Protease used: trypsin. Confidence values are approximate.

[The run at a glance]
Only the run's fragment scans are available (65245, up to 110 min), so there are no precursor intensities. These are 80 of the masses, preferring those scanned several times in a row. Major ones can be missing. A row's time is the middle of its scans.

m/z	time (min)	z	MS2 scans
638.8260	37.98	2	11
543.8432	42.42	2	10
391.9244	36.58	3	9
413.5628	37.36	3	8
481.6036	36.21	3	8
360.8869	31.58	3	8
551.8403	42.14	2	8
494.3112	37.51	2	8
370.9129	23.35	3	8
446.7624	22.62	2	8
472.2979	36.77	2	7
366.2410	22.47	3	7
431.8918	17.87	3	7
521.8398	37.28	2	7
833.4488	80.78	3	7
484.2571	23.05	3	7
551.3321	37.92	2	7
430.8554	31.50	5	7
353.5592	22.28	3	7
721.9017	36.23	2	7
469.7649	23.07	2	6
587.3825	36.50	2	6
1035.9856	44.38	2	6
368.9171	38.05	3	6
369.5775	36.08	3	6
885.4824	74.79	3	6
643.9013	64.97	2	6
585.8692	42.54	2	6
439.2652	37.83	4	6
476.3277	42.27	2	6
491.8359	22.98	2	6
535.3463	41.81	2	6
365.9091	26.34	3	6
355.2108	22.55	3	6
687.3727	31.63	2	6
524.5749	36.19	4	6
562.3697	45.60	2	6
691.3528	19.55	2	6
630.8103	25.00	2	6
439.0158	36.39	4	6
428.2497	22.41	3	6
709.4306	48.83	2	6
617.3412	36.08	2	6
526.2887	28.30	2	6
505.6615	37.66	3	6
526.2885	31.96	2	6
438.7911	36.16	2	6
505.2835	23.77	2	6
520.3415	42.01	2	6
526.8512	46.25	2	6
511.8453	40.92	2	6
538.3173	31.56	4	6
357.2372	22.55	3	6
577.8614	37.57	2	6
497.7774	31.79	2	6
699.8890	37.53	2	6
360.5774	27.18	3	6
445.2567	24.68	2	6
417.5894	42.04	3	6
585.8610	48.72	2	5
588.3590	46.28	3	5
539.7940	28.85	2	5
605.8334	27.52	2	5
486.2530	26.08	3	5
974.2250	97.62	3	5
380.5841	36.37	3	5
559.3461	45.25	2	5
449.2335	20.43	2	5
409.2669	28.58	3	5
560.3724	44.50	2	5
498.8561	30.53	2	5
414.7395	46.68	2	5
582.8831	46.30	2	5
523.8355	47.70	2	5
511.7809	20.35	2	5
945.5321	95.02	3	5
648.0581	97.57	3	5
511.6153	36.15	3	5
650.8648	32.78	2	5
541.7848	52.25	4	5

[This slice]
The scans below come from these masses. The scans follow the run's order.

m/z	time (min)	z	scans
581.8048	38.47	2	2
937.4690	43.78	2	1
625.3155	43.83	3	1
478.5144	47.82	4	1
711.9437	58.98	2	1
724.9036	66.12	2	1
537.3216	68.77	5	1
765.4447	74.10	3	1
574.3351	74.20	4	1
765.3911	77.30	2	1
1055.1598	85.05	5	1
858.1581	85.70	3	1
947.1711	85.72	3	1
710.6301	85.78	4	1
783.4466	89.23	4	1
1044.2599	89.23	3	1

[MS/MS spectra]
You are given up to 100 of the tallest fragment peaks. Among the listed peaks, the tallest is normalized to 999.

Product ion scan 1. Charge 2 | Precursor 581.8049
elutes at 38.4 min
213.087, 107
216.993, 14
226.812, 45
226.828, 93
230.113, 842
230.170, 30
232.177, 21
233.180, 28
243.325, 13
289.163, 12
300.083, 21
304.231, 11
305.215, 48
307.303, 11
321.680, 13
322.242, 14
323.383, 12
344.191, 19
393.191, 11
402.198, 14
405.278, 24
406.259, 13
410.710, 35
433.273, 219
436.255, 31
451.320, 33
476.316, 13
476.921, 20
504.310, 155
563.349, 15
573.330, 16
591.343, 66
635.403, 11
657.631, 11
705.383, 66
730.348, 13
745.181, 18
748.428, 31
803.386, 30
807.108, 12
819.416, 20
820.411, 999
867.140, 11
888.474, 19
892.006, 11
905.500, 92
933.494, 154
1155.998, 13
Match: (+304.21)-QASNDLPN
Estimated probability: 99%
Labelled peaks:
230.113  y2
433.273  b1
504.310  b2
591.343  b3
705.383  b4
820.411  b5
933.494  b6
213.087  y2-NH3
573.330  b3-H2O
803.386  b5-NH3
405.278  a1
476.316  a2
563.349  a3
905.500  a6
305.215  cleaved tag

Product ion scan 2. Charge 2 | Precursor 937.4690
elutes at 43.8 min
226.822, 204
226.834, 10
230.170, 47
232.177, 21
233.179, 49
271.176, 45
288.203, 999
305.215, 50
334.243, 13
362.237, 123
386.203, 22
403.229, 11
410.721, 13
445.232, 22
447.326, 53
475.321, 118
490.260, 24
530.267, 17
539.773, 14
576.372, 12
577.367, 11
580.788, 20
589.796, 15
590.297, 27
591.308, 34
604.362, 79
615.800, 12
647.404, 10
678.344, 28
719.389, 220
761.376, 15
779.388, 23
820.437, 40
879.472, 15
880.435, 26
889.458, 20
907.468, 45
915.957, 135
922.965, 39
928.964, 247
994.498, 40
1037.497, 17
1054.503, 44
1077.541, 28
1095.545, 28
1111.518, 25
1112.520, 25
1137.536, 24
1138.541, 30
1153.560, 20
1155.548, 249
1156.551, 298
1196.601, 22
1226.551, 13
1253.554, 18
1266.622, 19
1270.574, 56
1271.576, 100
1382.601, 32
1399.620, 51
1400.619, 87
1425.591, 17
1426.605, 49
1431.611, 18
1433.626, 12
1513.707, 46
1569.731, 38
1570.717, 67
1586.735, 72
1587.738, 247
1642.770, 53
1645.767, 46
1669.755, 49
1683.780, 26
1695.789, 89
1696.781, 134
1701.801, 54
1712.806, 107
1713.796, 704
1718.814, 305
Match: (+304.21)-GIEDTSSTTSTSDLR
Estimated probability: 99%
Labelled peaks:
288.203  y2
403.229  y3
490.260  y4
591.308  y5
678.344  y6
779.388  y7
880.435  y8
1054.503  y10
1155.548  y11
1270.574  y12
1399.620  y13
362.237  b1
475.321  b2
604.362  b3
719.389  b4
820.437  b5
907.468  b6
994.498  b7
1095.545  b8
1196.601  b9
1586.735  b13
271.176  y2-NH3
386.203  y3-NH3
761.376  y7-H2O
1137.536  y11-H2O
1253.554  y12-NH3
1382.601  y13-NH3
889.458  b6-H2O
1077.541  b8-H2O
334.243  a1
447.326  a2
576.372  a3
879.472  a6
305.215  cleaved tag
1138.541  y11-H2O iso1
1156.551  y11 iso1

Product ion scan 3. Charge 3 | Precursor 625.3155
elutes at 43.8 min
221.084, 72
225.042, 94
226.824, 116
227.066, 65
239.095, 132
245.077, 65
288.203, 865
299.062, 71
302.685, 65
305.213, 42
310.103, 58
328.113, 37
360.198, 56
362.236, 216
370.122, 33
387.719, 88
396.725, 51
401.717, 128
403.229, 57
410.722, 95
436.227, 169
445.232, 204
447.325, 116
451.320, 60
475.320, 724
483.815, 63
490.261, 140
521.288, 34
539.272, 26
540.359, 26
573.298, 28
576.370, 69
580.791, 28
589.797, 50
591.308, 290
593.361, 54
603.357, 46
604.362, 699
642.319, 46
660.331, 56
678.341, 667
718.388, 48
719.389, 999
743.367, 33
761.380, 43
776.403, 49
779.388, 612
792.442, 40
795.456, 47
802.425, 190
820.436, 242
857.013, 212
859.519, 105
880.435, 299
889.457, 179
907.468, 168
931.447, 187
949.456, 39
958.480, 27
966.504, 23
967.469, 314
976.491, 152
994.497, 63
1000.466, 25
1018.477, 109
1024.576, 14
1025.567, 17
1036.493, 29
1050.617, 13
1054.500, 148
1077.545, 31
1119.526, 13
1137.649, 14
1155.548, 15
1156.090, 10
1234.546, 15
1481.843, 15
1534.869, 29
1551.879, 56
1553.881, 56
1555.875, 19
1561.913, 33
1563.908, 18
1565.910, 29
Same neutral mass as scan 2, in a different charge state and at about the same time. The peaks in common include scan 2's y3, y4, y5, y6, y7, y8, y10 and y11.
Match: (+304.21)-GIEDTSSTTSTSDLR
Estimated probability: 99%
Labelled peaks:
288.203  y2
403.229  y3
490.261  y4
591.308  y5
678.341  y6
779.388  y7
880.435  y8
967.469  y9
1054.500  y10
1155.548  y11
362.236  b1
475.320  b2
604.362  b3
719.389  b4
820.436  b5
907.468  b6
994.497  b7
573.298  y5-H2O
660.331  y6-H2O
761.380  y7-H2O
949.456  y9-H2O
1036.493  y10-H2O
802.425  b5-H2O
889.457  b6-H2O
976.491  b7-H2O
1077.545  b8-H2O
447.325  a2
576.370  a3
792.442  a5
966.504  a7
227.066  int ED-H2O
245.077  int ED
305.213  cleaved tag

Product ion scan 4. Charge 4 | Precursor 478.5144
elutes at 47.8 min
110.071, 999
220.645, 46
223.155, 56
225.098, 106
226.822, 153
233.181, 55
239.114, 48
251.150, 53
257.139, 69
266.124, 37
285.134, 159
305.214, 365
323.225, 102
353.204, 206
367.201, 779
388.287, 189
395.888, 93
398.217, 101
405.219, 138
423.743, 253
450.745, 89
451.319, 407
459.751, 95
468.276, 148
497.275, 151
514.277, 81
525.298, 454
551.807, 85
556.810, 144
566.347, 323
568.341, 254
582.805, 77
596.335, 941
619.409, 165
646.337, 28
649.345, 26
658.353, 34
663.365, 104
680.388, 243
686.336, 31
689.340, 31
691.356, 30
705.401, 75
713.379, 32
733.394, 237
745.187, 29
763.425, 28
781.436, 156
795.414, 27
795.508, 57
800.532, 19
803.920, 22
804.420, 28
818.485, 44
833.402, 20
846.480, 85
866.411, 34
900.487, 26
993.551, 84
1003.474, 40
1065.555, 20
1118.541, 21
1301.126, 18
Match: (+304.21)-YGAHIFHTNDK(+304.21)
Estimated probability: 99%
Labelled peaks:
451.319  y1
566.347  y2
680.388  y3
781.436  y4
459.751  y5++
1065.555  y6
658.353  y8++
468.276  b1
525.298  b2
596.335  b3
733.394  b4
367.201  b4++
846.480  b5
423.743  b5++
993.551  b6
497.275  b6++
663.365  y3-NH3
763.425  y4-H2O
900.487  y5-H2O
450.745  y5-H2O++
649.345  y8-H2O++
713.379  y10-H2O++
568.341  a3
705.401  a4
818.485  a5
223.155  int HI-CO
239.114  int HT
251.150  int HI
257.139  int FH-CO
266.124  int GAH
285.134  int FH
398.217  int HIF
110.071  imm. H
305.214  cleaved tag

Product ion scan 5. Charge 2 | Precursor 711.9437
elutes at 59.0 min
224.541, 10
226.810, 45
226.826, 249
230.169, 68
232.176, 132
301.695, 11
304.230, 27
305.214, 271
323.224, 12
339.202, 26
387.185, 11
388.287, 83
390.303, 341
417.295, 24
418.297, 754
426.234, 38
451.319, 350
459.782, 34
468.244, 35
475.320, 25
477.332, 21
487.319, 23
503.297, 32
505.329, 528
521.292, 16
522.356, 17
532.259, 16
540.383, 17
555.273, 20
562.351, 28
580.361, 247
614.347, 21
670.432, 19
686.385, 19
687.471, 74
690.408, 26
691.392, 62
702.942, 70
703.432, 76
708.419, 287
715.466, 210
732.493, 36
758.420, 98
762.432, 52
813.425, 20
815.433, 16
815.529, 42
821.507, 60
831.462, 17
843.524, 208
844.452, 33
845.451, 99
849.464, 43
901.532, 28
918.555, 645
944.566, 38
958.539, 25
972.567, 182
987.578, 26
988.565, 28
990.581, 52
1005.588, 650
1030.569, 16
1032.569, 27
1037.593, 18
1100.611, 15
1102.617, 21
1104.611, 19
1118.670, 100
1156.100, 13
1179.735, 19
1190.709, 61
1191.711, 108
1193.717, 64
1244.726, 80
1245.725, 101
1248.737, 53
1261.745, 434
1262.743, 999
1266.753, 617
Match: (+304.21)-ISPLQEK(+304.21)
Estimated probability: 99%
Labelled peaks:
451.319  y1
580.361  y2
708.419  y3
821.507  y4
918.555  y5
459.782  y5++
1005.588  y6
503.297  y6++
418.297  b1
505.329  b2
715.466  b4
843.524  b5
972.567  b6
562.351  y2-H2O
690.408  y3-H2O
691.392  y3-NH3
901.532  y5-NH3
987.578  y6-H2O
988.565  y6-NH3
487.319  b2-H2O
390.303  a1
477.332  a2
687.471  a4
815.529  a5
944.566  a6
702.942  precursor-H2O++
703.432  precursor-NH3++
339.202  int PLQ
426.234  int SPLQ
468.244  int PLQE
305.214  cleaved tag

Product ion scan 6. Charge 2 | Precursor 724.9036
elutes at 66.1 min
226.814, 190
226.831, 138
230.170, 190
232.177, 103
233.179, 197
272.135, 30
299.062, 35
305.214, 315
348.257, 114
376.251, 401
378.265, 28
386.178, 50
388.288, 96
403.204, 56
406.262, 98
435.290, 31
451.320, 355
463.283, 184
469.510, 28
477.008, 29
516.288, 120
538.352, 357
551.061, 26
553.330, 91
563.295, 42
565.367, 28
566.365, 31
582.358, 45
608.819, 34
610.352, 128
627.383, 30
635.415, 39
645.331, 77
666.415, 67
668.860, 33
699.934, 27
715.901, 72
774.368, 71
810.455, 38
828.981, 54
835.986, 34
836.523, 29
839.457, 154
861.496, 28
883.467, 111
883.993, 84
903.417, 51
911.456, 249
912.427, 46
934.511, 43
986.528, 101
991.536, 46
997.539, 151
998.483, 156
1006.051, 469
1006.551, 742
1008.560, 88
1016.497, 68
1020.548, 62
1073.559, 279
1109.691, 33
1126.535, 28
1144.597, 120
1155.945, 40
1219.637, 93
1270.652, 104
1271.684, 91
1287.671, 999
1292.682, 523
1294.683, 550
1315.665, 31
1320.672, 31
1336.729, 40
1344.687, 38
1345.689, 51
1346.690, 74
Match: (+304.21)-ASFDWSK(+304.21)
Estimated probability: 95%
Labelled peaks:
451.320  y1
538.352  y2
839.457  y4
986.528  y5
1073.559  y6
376.251  b1
463.283  b2
610.352  b3
911.456  b5
998.483  b6
348.257  a1
435.290  a2
582.358  a3
883.467  a5
715.901  precursor-H2O++
305.214  cleaved tag

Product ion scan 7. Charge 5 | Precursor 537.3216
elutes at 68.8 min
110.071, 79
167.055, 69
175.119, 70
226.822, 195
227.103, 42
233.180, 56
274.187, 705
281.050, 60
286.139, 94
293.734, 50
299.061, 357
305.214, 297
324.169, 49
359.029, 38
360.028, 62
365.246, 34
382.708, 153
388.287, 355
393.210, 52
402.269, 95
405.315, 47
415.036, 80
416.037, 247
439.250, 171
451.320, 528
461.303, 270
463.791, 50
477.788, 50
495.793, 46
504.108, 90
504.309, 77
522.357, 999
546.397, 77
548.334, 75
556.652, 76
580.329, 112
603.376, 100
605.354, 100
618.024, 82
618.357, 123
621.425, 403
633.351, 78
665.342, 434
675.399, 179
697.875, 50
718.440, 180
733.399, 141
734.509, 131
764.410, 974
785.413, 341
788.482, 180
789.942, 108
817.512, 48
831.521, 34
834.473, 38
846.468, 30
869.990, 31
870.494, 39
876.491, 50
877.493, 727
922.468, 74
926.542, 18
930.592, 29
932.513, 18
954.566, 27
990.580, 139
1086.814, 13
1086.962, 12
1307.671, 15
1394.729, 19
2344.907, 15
Match: LK(+304.21)DGLLAIAEK(+304.21)HPEIGDVR
Estimated probability: 99%
Labelled peaks:
175.119  y1
274.187  y2
785.413  y7
393.210  y7++
922.468  y8
834.473  y12++
556.652  y12+++
869.990  y13++
580.329  y13+++
618.024  y14+++
546.397  b2
718.440  b4
831.521  b5
733.399  y10-H2O++
110.071  imm. H
305.214  cleaved tag
618.357  y14+++ iso1
870.494  y13++ iso1

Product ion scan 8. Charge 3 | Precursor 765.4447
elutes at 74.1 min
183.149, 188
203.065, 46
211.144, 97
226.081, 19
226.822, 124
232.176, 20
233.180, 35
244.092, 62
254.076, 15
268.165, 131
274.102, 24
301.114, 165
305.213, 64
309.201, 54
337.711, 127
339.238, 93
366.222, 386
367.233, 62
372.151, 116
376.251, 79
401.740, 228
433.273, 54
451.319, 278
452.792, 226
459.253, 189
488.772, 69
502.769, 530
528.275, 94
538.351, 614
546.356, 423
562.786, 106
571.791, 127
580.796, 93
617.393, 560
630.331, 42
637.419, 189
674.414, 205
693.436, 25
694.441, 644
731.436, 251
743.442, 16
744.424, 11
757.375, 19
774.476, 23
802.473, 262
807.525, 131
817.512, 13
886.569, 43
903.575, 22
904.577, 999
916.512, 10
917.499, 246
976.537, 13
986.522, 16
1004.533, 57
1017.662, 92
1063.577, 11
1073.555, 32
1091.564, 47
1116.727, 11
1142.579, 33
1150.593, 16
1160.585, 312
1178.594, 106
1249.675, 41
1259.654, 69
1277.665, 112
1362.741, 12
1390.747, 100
Match: (+304.21)-AGIAGGADSSSVLPIGVSK(+304.21)
Estimated probability: 99%
Labelled peaks:
451.319  y1
538.351  y2
637.419  y3
694.441  y4
807.525  y5
904.577  y6
452.792  y6++
1017.662  y7
1116.727  y8
376.251  b1
433.273  b2
546.356  b3
617.393  b4
674.414  b5
731.436  b6
802.473  b7
917.499  b8
1004.533  b9
1091.564  b10
1178.594  b11
1277.665  b12
1390.747  b13
886.569  y6-H2O
986.522  b9-H2O
1073.555  b10-H2O
1160.585  b11-H2O
1259.654  b12-H2O
774.476  a7
976.537  a9
1150.593  a11
1249.675  a12
183.149  int LP-CO
203.065  int DS
211.144  int LP
244.092  int GAD
268.165  int PIG
274.102  int ADS
301.114  int GGAD
367.233  int PIGV
305.213  cleaved tag

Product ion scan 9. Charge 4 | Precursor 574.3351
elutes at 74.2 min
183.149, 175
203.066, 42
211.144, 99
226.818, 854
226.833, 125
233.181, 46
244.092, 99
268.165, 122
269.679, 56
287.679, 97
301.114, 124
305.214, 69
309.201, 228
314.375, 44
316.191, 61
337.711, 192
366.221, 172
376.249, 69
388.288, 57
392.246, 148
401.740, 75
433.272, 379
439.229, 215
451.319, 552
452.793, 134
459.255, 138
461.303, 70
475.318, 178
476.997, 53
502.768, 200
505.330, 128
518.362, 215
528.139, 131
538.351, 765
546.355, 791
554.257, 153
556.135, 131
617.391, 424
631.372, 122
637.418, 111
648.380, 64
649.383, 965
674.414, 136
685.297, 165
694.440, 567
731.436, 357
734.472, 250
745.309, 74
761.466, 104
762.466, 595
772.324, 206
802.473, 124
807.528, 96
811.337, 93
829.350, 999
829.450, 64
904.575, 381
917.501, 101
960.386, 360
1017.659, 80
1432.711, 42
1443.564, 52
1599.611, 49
Same neutral mass as scan 8, in a different charge state and at about the same time. Recurring here: scan 8's y1, y2, y3, y4, y5, y6, y6++ and y7.
Match: (+304.21)-AGIAGGADSSSVLPIGVSK(+304.21)
Estimated probability: 99%
Labelled peaks:
451.319  y1
538.351  y2
269.679  y2++
637.418  y3
694.440  y4
807.528  y5
904.575  y6
452.793  y6++
1017.659  y7
376.249  b1
433.272  b2
546.355  b3
617.391  b4
674.414  b5
731.436  b6
802.473  b7
917.501  b8
518.362  a3
244.092  int GAD
268.165  int PIG
301.114  int GGAD
305.214  cleaved tag
Apparently also in the isolation window: (+304.21)-SISGLMGSMDYTR/3 at m/z 574.62, with y3 439.229, b2 505.330, y4 554.257, b4 649.383, y5 685.297, b5 762.466, y6 772.324, y7 829.350, y8 960.386

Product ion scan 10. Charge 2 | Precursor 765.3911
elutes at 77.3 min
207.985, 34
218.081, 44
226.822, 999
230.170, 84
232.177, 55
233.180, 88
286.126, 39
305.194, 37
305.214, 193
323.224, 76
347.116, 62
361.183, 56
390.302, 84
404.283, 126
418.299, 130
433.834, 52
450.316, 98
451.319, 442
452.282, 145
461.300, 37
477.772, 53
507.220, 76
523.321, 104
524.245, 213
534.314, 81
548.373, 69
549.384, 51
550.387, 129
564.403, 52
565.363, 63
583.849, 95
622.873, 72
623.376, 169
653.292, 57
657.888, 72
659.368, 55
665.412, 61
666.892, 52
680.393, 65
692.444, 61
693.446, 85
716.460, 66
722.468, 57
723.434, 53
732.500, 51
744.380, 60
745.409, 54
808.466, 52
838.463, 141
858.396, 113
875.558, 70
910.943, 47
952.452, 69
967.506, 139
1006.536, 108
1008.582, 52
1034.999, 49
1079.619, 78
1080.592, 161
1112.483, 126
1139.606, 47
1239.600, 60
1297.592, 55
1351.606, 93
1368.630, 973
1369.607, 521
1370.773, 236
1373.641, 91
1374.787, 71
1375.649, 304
Match: (+304.21)-IC(+57.02)WLEYGER
Estimated probability: 90%
Labelled peaks:
361.183  y3
524.245  y4
653.292  y5
952.452  y7
1112.483  y8
418.299  b1
1006.536  b5
507.220  y4-NH3
390.302  a1
305.214  cleaved tag
Apparently also in the isolation window: (+304.21)-FASLDELK(+304.21)/2 at m/z 765.95, with y1 451.319, b2 523.321, y2 564.403, y3 693.446, b4 723.434, b5 838.463, b6 967.506, b7 1080.592

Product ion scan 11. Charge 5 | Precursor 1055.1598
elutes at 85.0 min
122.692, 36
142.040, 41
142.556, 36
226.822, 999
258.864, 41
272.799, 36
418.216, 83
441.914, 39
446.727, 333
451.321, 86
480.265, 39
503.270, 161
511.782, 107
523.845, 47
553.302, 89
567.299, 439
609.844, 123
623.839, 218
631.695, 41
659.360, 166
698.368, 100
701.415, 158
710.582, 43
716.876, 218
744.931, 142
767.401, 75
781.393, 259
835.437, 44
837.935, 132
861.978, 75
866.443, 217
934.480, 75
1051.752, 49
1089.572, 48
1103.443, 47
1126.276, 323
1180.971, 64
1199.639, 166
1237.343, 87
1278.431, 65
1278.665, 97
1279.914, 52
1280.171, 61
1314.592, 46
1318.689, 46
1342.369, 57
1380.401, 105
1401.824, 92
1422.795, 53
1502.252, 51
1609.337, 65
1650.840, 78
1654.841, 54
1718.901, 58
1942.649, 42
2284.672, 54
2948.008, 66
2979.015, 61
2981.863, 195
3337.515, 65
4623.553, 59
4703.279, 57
Match: (+304.21)-TYEHGLQIADELGYPMILRPNYTLGGGGGGIAYSPEEYK(+304.21)K(+304.21) via the M+1 peak
Estimated probability: 90%
Labelled peaks:
451.321  y1
523.845  y3++
1401.824  y6
701.415  y6++
744.931  y7++
861.978  y9++
631.695  y11+++
1126.276  y26+++
1199.639  y28+++
1237.343  y29+++
1318.689  y31+++
1342.369  y32+++
698.368  b3
418.216  b4++
446.727  b5++
503.270  b6++
567.299  b7++
623.839  b8++
659.360  b9++
716.876  b10++
781.393  b11++
837.935  b12++
866.443  b13++

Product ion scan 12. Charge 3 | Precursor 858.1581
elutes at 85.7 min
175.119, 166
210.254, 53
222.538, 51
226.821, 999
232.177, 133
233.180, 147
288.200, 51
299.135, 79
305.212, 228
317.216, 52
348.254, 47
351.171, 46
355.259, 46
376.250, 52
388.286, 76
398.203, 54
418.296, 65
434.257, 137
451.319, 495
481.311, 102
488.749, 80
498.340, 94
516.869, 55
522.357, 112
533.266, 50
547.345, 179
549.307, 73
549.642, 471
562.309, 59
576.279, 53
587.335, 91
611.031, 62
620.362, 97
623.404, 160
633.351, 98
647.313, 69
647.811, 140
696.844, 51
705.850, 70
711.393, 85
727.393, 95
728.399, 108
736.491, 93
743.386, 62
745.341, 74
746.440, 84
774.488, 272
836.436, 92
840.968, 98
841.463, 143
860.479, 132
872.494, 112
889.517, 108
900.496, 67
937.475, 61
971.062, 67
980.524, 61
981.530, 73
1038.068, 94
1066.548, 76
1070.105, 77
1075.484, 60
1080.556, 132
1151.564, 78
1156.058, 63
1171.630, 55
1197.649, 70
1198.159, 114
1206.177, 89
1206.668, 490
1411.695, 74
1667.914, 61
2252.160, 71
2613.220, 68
Match: (+304.21)-EQAINYLK(+304.21)DDYLPLIR
Estimated probability: 99%
Labelled peaks:
175.119  y1
288.200  y2
498.340  y4
774.488  y6
889.517  y7
1070.105  y15++
434.257  b1
562.309  b2
633.351  b3
746.440  b4
860.479  b5
981.530  b11++
1038.068  b12++
481.311  y4-NH3
872.494  y7-NH3
305.212  cleaved tag

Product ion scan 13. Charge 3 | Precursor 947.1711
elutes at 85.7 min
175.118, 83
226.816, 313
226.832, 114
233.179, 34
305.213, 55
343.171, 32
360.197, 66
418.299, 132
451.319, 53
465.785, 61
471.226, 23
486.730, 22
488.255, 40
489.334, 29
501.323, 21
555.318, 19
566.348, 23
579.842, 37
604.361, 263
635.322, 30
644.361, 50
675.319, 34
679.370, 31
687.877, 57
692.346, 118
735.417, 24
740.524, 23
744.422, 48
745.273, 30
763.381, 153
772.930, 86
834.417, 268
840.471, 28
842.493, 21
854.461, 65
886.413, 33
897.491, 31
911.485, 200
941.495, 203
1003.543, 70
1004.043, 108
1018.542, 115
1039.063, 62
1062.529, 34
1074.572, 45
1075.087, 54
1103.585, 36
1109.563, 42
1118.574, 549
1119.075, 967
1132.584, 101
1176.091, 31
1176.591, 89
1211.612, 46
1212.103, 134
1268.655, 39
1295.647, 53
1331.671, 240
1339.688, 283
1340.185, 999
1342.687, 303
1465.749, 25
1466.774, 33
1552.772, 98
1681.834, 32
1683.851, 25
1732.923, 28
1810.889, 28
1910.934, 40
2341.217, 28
Match: (+304.21)-LADIGRVEESLGYNAIAAGFQGQR
Estimated probability: 99%
Labelled peaks:
175.118  y1
360.197  y3
488.255  y4
635.322  y5
692.346  y6
763.381  y7
834.417  y8
1018.542  y10
1132.584  y11
1295.647  y12
1465.749  y14
1552.772  y15
1681.834  y16
1810.889  y17
1118.574  y21++
1176.091  y22++
1211.612  y23++
418.299  b1
489.334  b2
604.361  b3
465.785  b6++
579.842  b8++
644.361  b9++
687.877  b10++
744.422  b11++
772.930  b12++
854.461  b13++
911.485  b14++
1003.543  b16++
1039.063  b17++
1074.572  b18++
343.171  y3-NH3
471.226  y4-NH3
675.319  y6-NH3
1109.563  y21-H2O++
679.370  b10-NH3++
735.417  b11-H2O++
941.495  precursor-NH3+++
305.213  cleaved tag
1004.043  b16++ iso1
1119.075  y21++ iso1

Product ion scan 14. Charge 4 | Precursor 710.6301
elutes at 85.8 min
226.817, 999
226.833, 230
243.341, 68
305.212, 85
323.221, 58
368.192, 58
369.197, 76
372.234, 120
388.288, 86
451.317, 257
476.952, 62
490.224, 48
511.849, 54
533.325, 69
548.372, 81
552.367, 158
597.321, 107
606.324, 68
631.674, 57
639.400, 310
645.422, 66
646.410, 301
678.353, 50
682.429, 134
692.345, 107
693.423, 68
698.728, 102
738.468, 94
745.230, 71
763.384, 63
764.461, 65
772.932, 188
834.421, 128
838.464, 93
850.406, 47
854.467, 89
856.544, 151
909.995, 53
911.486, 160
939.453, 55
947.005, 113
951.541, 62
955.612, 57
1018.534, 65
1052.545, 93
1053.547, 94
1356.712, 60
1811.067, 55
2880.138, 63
Same neutral mass as scan 13, at another charge and at about the same time. Shared peaks include that scan's b12++, b13++, b14++, y6, y7, y8 and y10.
Match: (+304.21)-LADIGRVEESLGYNAIAAGFQGQR
Estimated probability: 90%
Labelled peaks:
692.345  y6
763.384  y7
834.421  y8
1018.534  y10
772.932  b12++
854.467  b13++
911.486  b14++
947.005  b15++
305.212  cleaved tag

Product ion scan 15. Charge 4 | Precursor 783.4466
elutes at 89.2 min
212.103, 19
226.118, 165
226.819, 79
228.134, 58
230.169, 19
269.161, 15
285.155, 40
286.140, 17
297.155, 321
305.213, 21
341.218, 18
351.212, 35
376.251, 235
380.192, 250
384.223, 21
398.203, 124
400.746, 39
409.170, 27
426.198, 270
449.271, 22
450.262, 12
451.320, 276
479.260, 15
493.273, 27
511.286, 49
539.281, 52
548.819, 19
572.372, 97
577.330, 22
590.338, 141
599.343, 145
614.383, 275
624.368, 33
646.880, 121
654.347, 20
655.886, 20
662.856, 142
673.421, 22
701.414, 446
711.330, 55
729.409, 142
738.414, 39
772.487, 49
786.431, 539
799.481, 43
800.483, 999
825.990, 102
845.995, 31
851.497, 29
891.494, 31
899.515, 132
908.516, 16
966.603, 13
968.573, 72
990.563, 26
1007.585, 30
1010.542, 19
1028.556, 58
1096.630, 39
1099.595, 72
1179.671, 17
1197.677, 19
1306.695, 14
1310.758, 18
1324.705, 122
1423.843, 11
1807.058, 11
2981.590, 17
Match: (+304.21)-APVEVPAQTLLNLGVPQAEIGDYK(+304.21)
Estimated probability: 99%
Labelled peaks:
451.320  y1
614.383  y2
729.409  y3
786.431  y4
899.515  y5
450.262  y5++
1028.556  y6
1099.595  y7
1324.705  y9
662.856  y9++
376.251  b1
572.372  b3
701.414  b4
800.483  b5
968.573  b7
1096.630  b8
1197.677  b9
1310.758  b10
1423.843  b11
1807.058  b15
1010.542  y6-H2O
1306.695  y9-H2O
654.347  y9-NH3++
1179.671  b9-H2O
673.421  a4
772.487  a5
226.118  int PQ
228.134  int LN
285.155  int NLG
286.140  int IGD
297.155  int PAQ
341.218  int LLN
384.223  int NLGV
398.203  int PAQT
426.198  int PQAE
511.286  int PAQTL
539.281  int PQAEI
624.368  int PAQTLL
305.213  cleaved tag

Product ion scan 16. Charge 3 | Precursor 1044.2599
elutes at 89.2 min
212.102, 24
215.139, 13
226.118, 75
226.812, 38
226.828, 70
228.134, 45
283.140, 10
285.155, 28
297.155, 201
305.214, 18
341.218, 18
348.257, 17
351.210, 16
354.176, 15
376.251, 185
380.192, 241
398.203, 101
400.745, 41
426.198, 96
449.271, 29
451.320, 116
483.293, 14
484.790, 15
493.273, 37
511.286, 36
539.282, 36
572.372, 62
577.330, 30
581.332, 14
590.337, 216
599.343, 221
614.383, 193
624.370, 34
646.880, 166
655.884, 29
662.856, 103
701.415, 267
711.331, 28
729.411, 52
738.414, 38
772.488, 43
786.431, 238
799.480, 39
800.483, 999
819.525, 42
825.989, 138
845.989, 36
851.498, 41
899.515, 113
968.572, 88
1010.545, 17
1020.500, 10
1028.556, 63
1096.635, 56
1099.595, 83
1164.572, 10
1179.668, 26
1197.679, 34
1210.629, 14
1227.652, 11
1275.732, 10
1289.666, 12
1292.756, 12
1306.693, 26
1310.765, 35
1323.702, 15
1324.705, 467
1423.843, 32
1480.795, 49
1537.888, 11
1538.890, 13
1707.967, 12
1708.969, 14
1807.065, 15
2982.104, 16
Same neutral mass as scan 15, at another charge and at about the same time. Shared peaks include scan 15's y2, y3, y4, y5, y6, y7, y9 and y9++.
Match: (+304.21)-APVEVPAQTLLNLGVPQAEIGDYK(+304.21)
Estimated probability: 99%
Labelled peaks:
451.320  y1
614.383  y2
729.411  y3
786.431  y4
899.515  y5
1028.556  y6
1099.595  y7
1227.652  y8
1324.705  y9
662.856  y9++
1480.795  y11
376.251  b1
572.372  b3
701.415  b4
800.483  b5
968.572  b7
1096.635  b8
1197.679  b9
1310.765  b10
1423.843  b11
1537.888  b12
1807.065  b15
1010.545  y6-H2O
1210.629  y8-NH3
1306.693  y9-H2O
1179.668  b9-H2O
1292.756  b10-H2O
348.257  a1
772.488  a5
215.139  int TL
226.118  int PQ
228.134  int LN
285.155  int NLG
297.155  int PAQ
341.218  int LLN
398.203  int PAQT
426.198  int PQAE
511.286  int PAQTL
539.282  int PQAEI
624.370  int PAQTLL
305.214  cleaved tag
1538.890  b12 iso1

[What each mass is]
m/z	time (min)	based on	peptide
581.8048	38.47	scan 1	(+304.21)-QASNDLPN
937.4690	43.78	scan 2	(+304.21)-GIEDTSSTTSTSDLR
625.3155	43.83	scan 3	(+304.21)-GIEDTSSTTSTSDLR
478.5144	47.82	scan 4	(+304.21)-YGAHIFHTNDK(+304.21)
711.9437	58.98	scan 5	(+304.21)-ISPLQEK(+304.21)
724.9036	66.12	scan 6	(+304.21)-ASFDWSK(+304.21)
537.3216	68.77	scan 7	LK(+304.21)DGLLAIAEK(+304.21)HPEIGDVR
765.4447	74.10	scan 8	(+304.21)-AGIAGGADSSSVLPIGVSK(+304.21)
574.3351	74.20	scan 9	(+304.21)-AGIAGGADSSSVLPIGVSK(+304.21)
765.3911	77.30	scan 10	(+304.21)-IC(+57.02)WLEYGER
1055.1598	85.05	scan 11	(+304.21)-TYEHGLQIADELGYPMILRPNYTLGGGGGGIAYSPEEYK(+304.21)K(+304.21) via the M+1 peak
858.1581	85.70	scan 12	(+304.21)-EQAINYLK(+304.21)DDYLPLIR
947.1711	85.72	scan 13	(+304.21)-LADIGRVEESLGYNAIAAGFQGQR
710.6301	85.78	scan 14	(+304.21)-LADIGRVEESLGYNAIAAGFQGQR
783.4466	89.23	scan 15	(+304.21)-APVEVPAQTLLNLGVPQAEIGDYK(+304.21)
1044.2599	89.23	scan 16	(+304.21)-APVEVPAQTLLNLGVPQAEIGDYK(+304.21)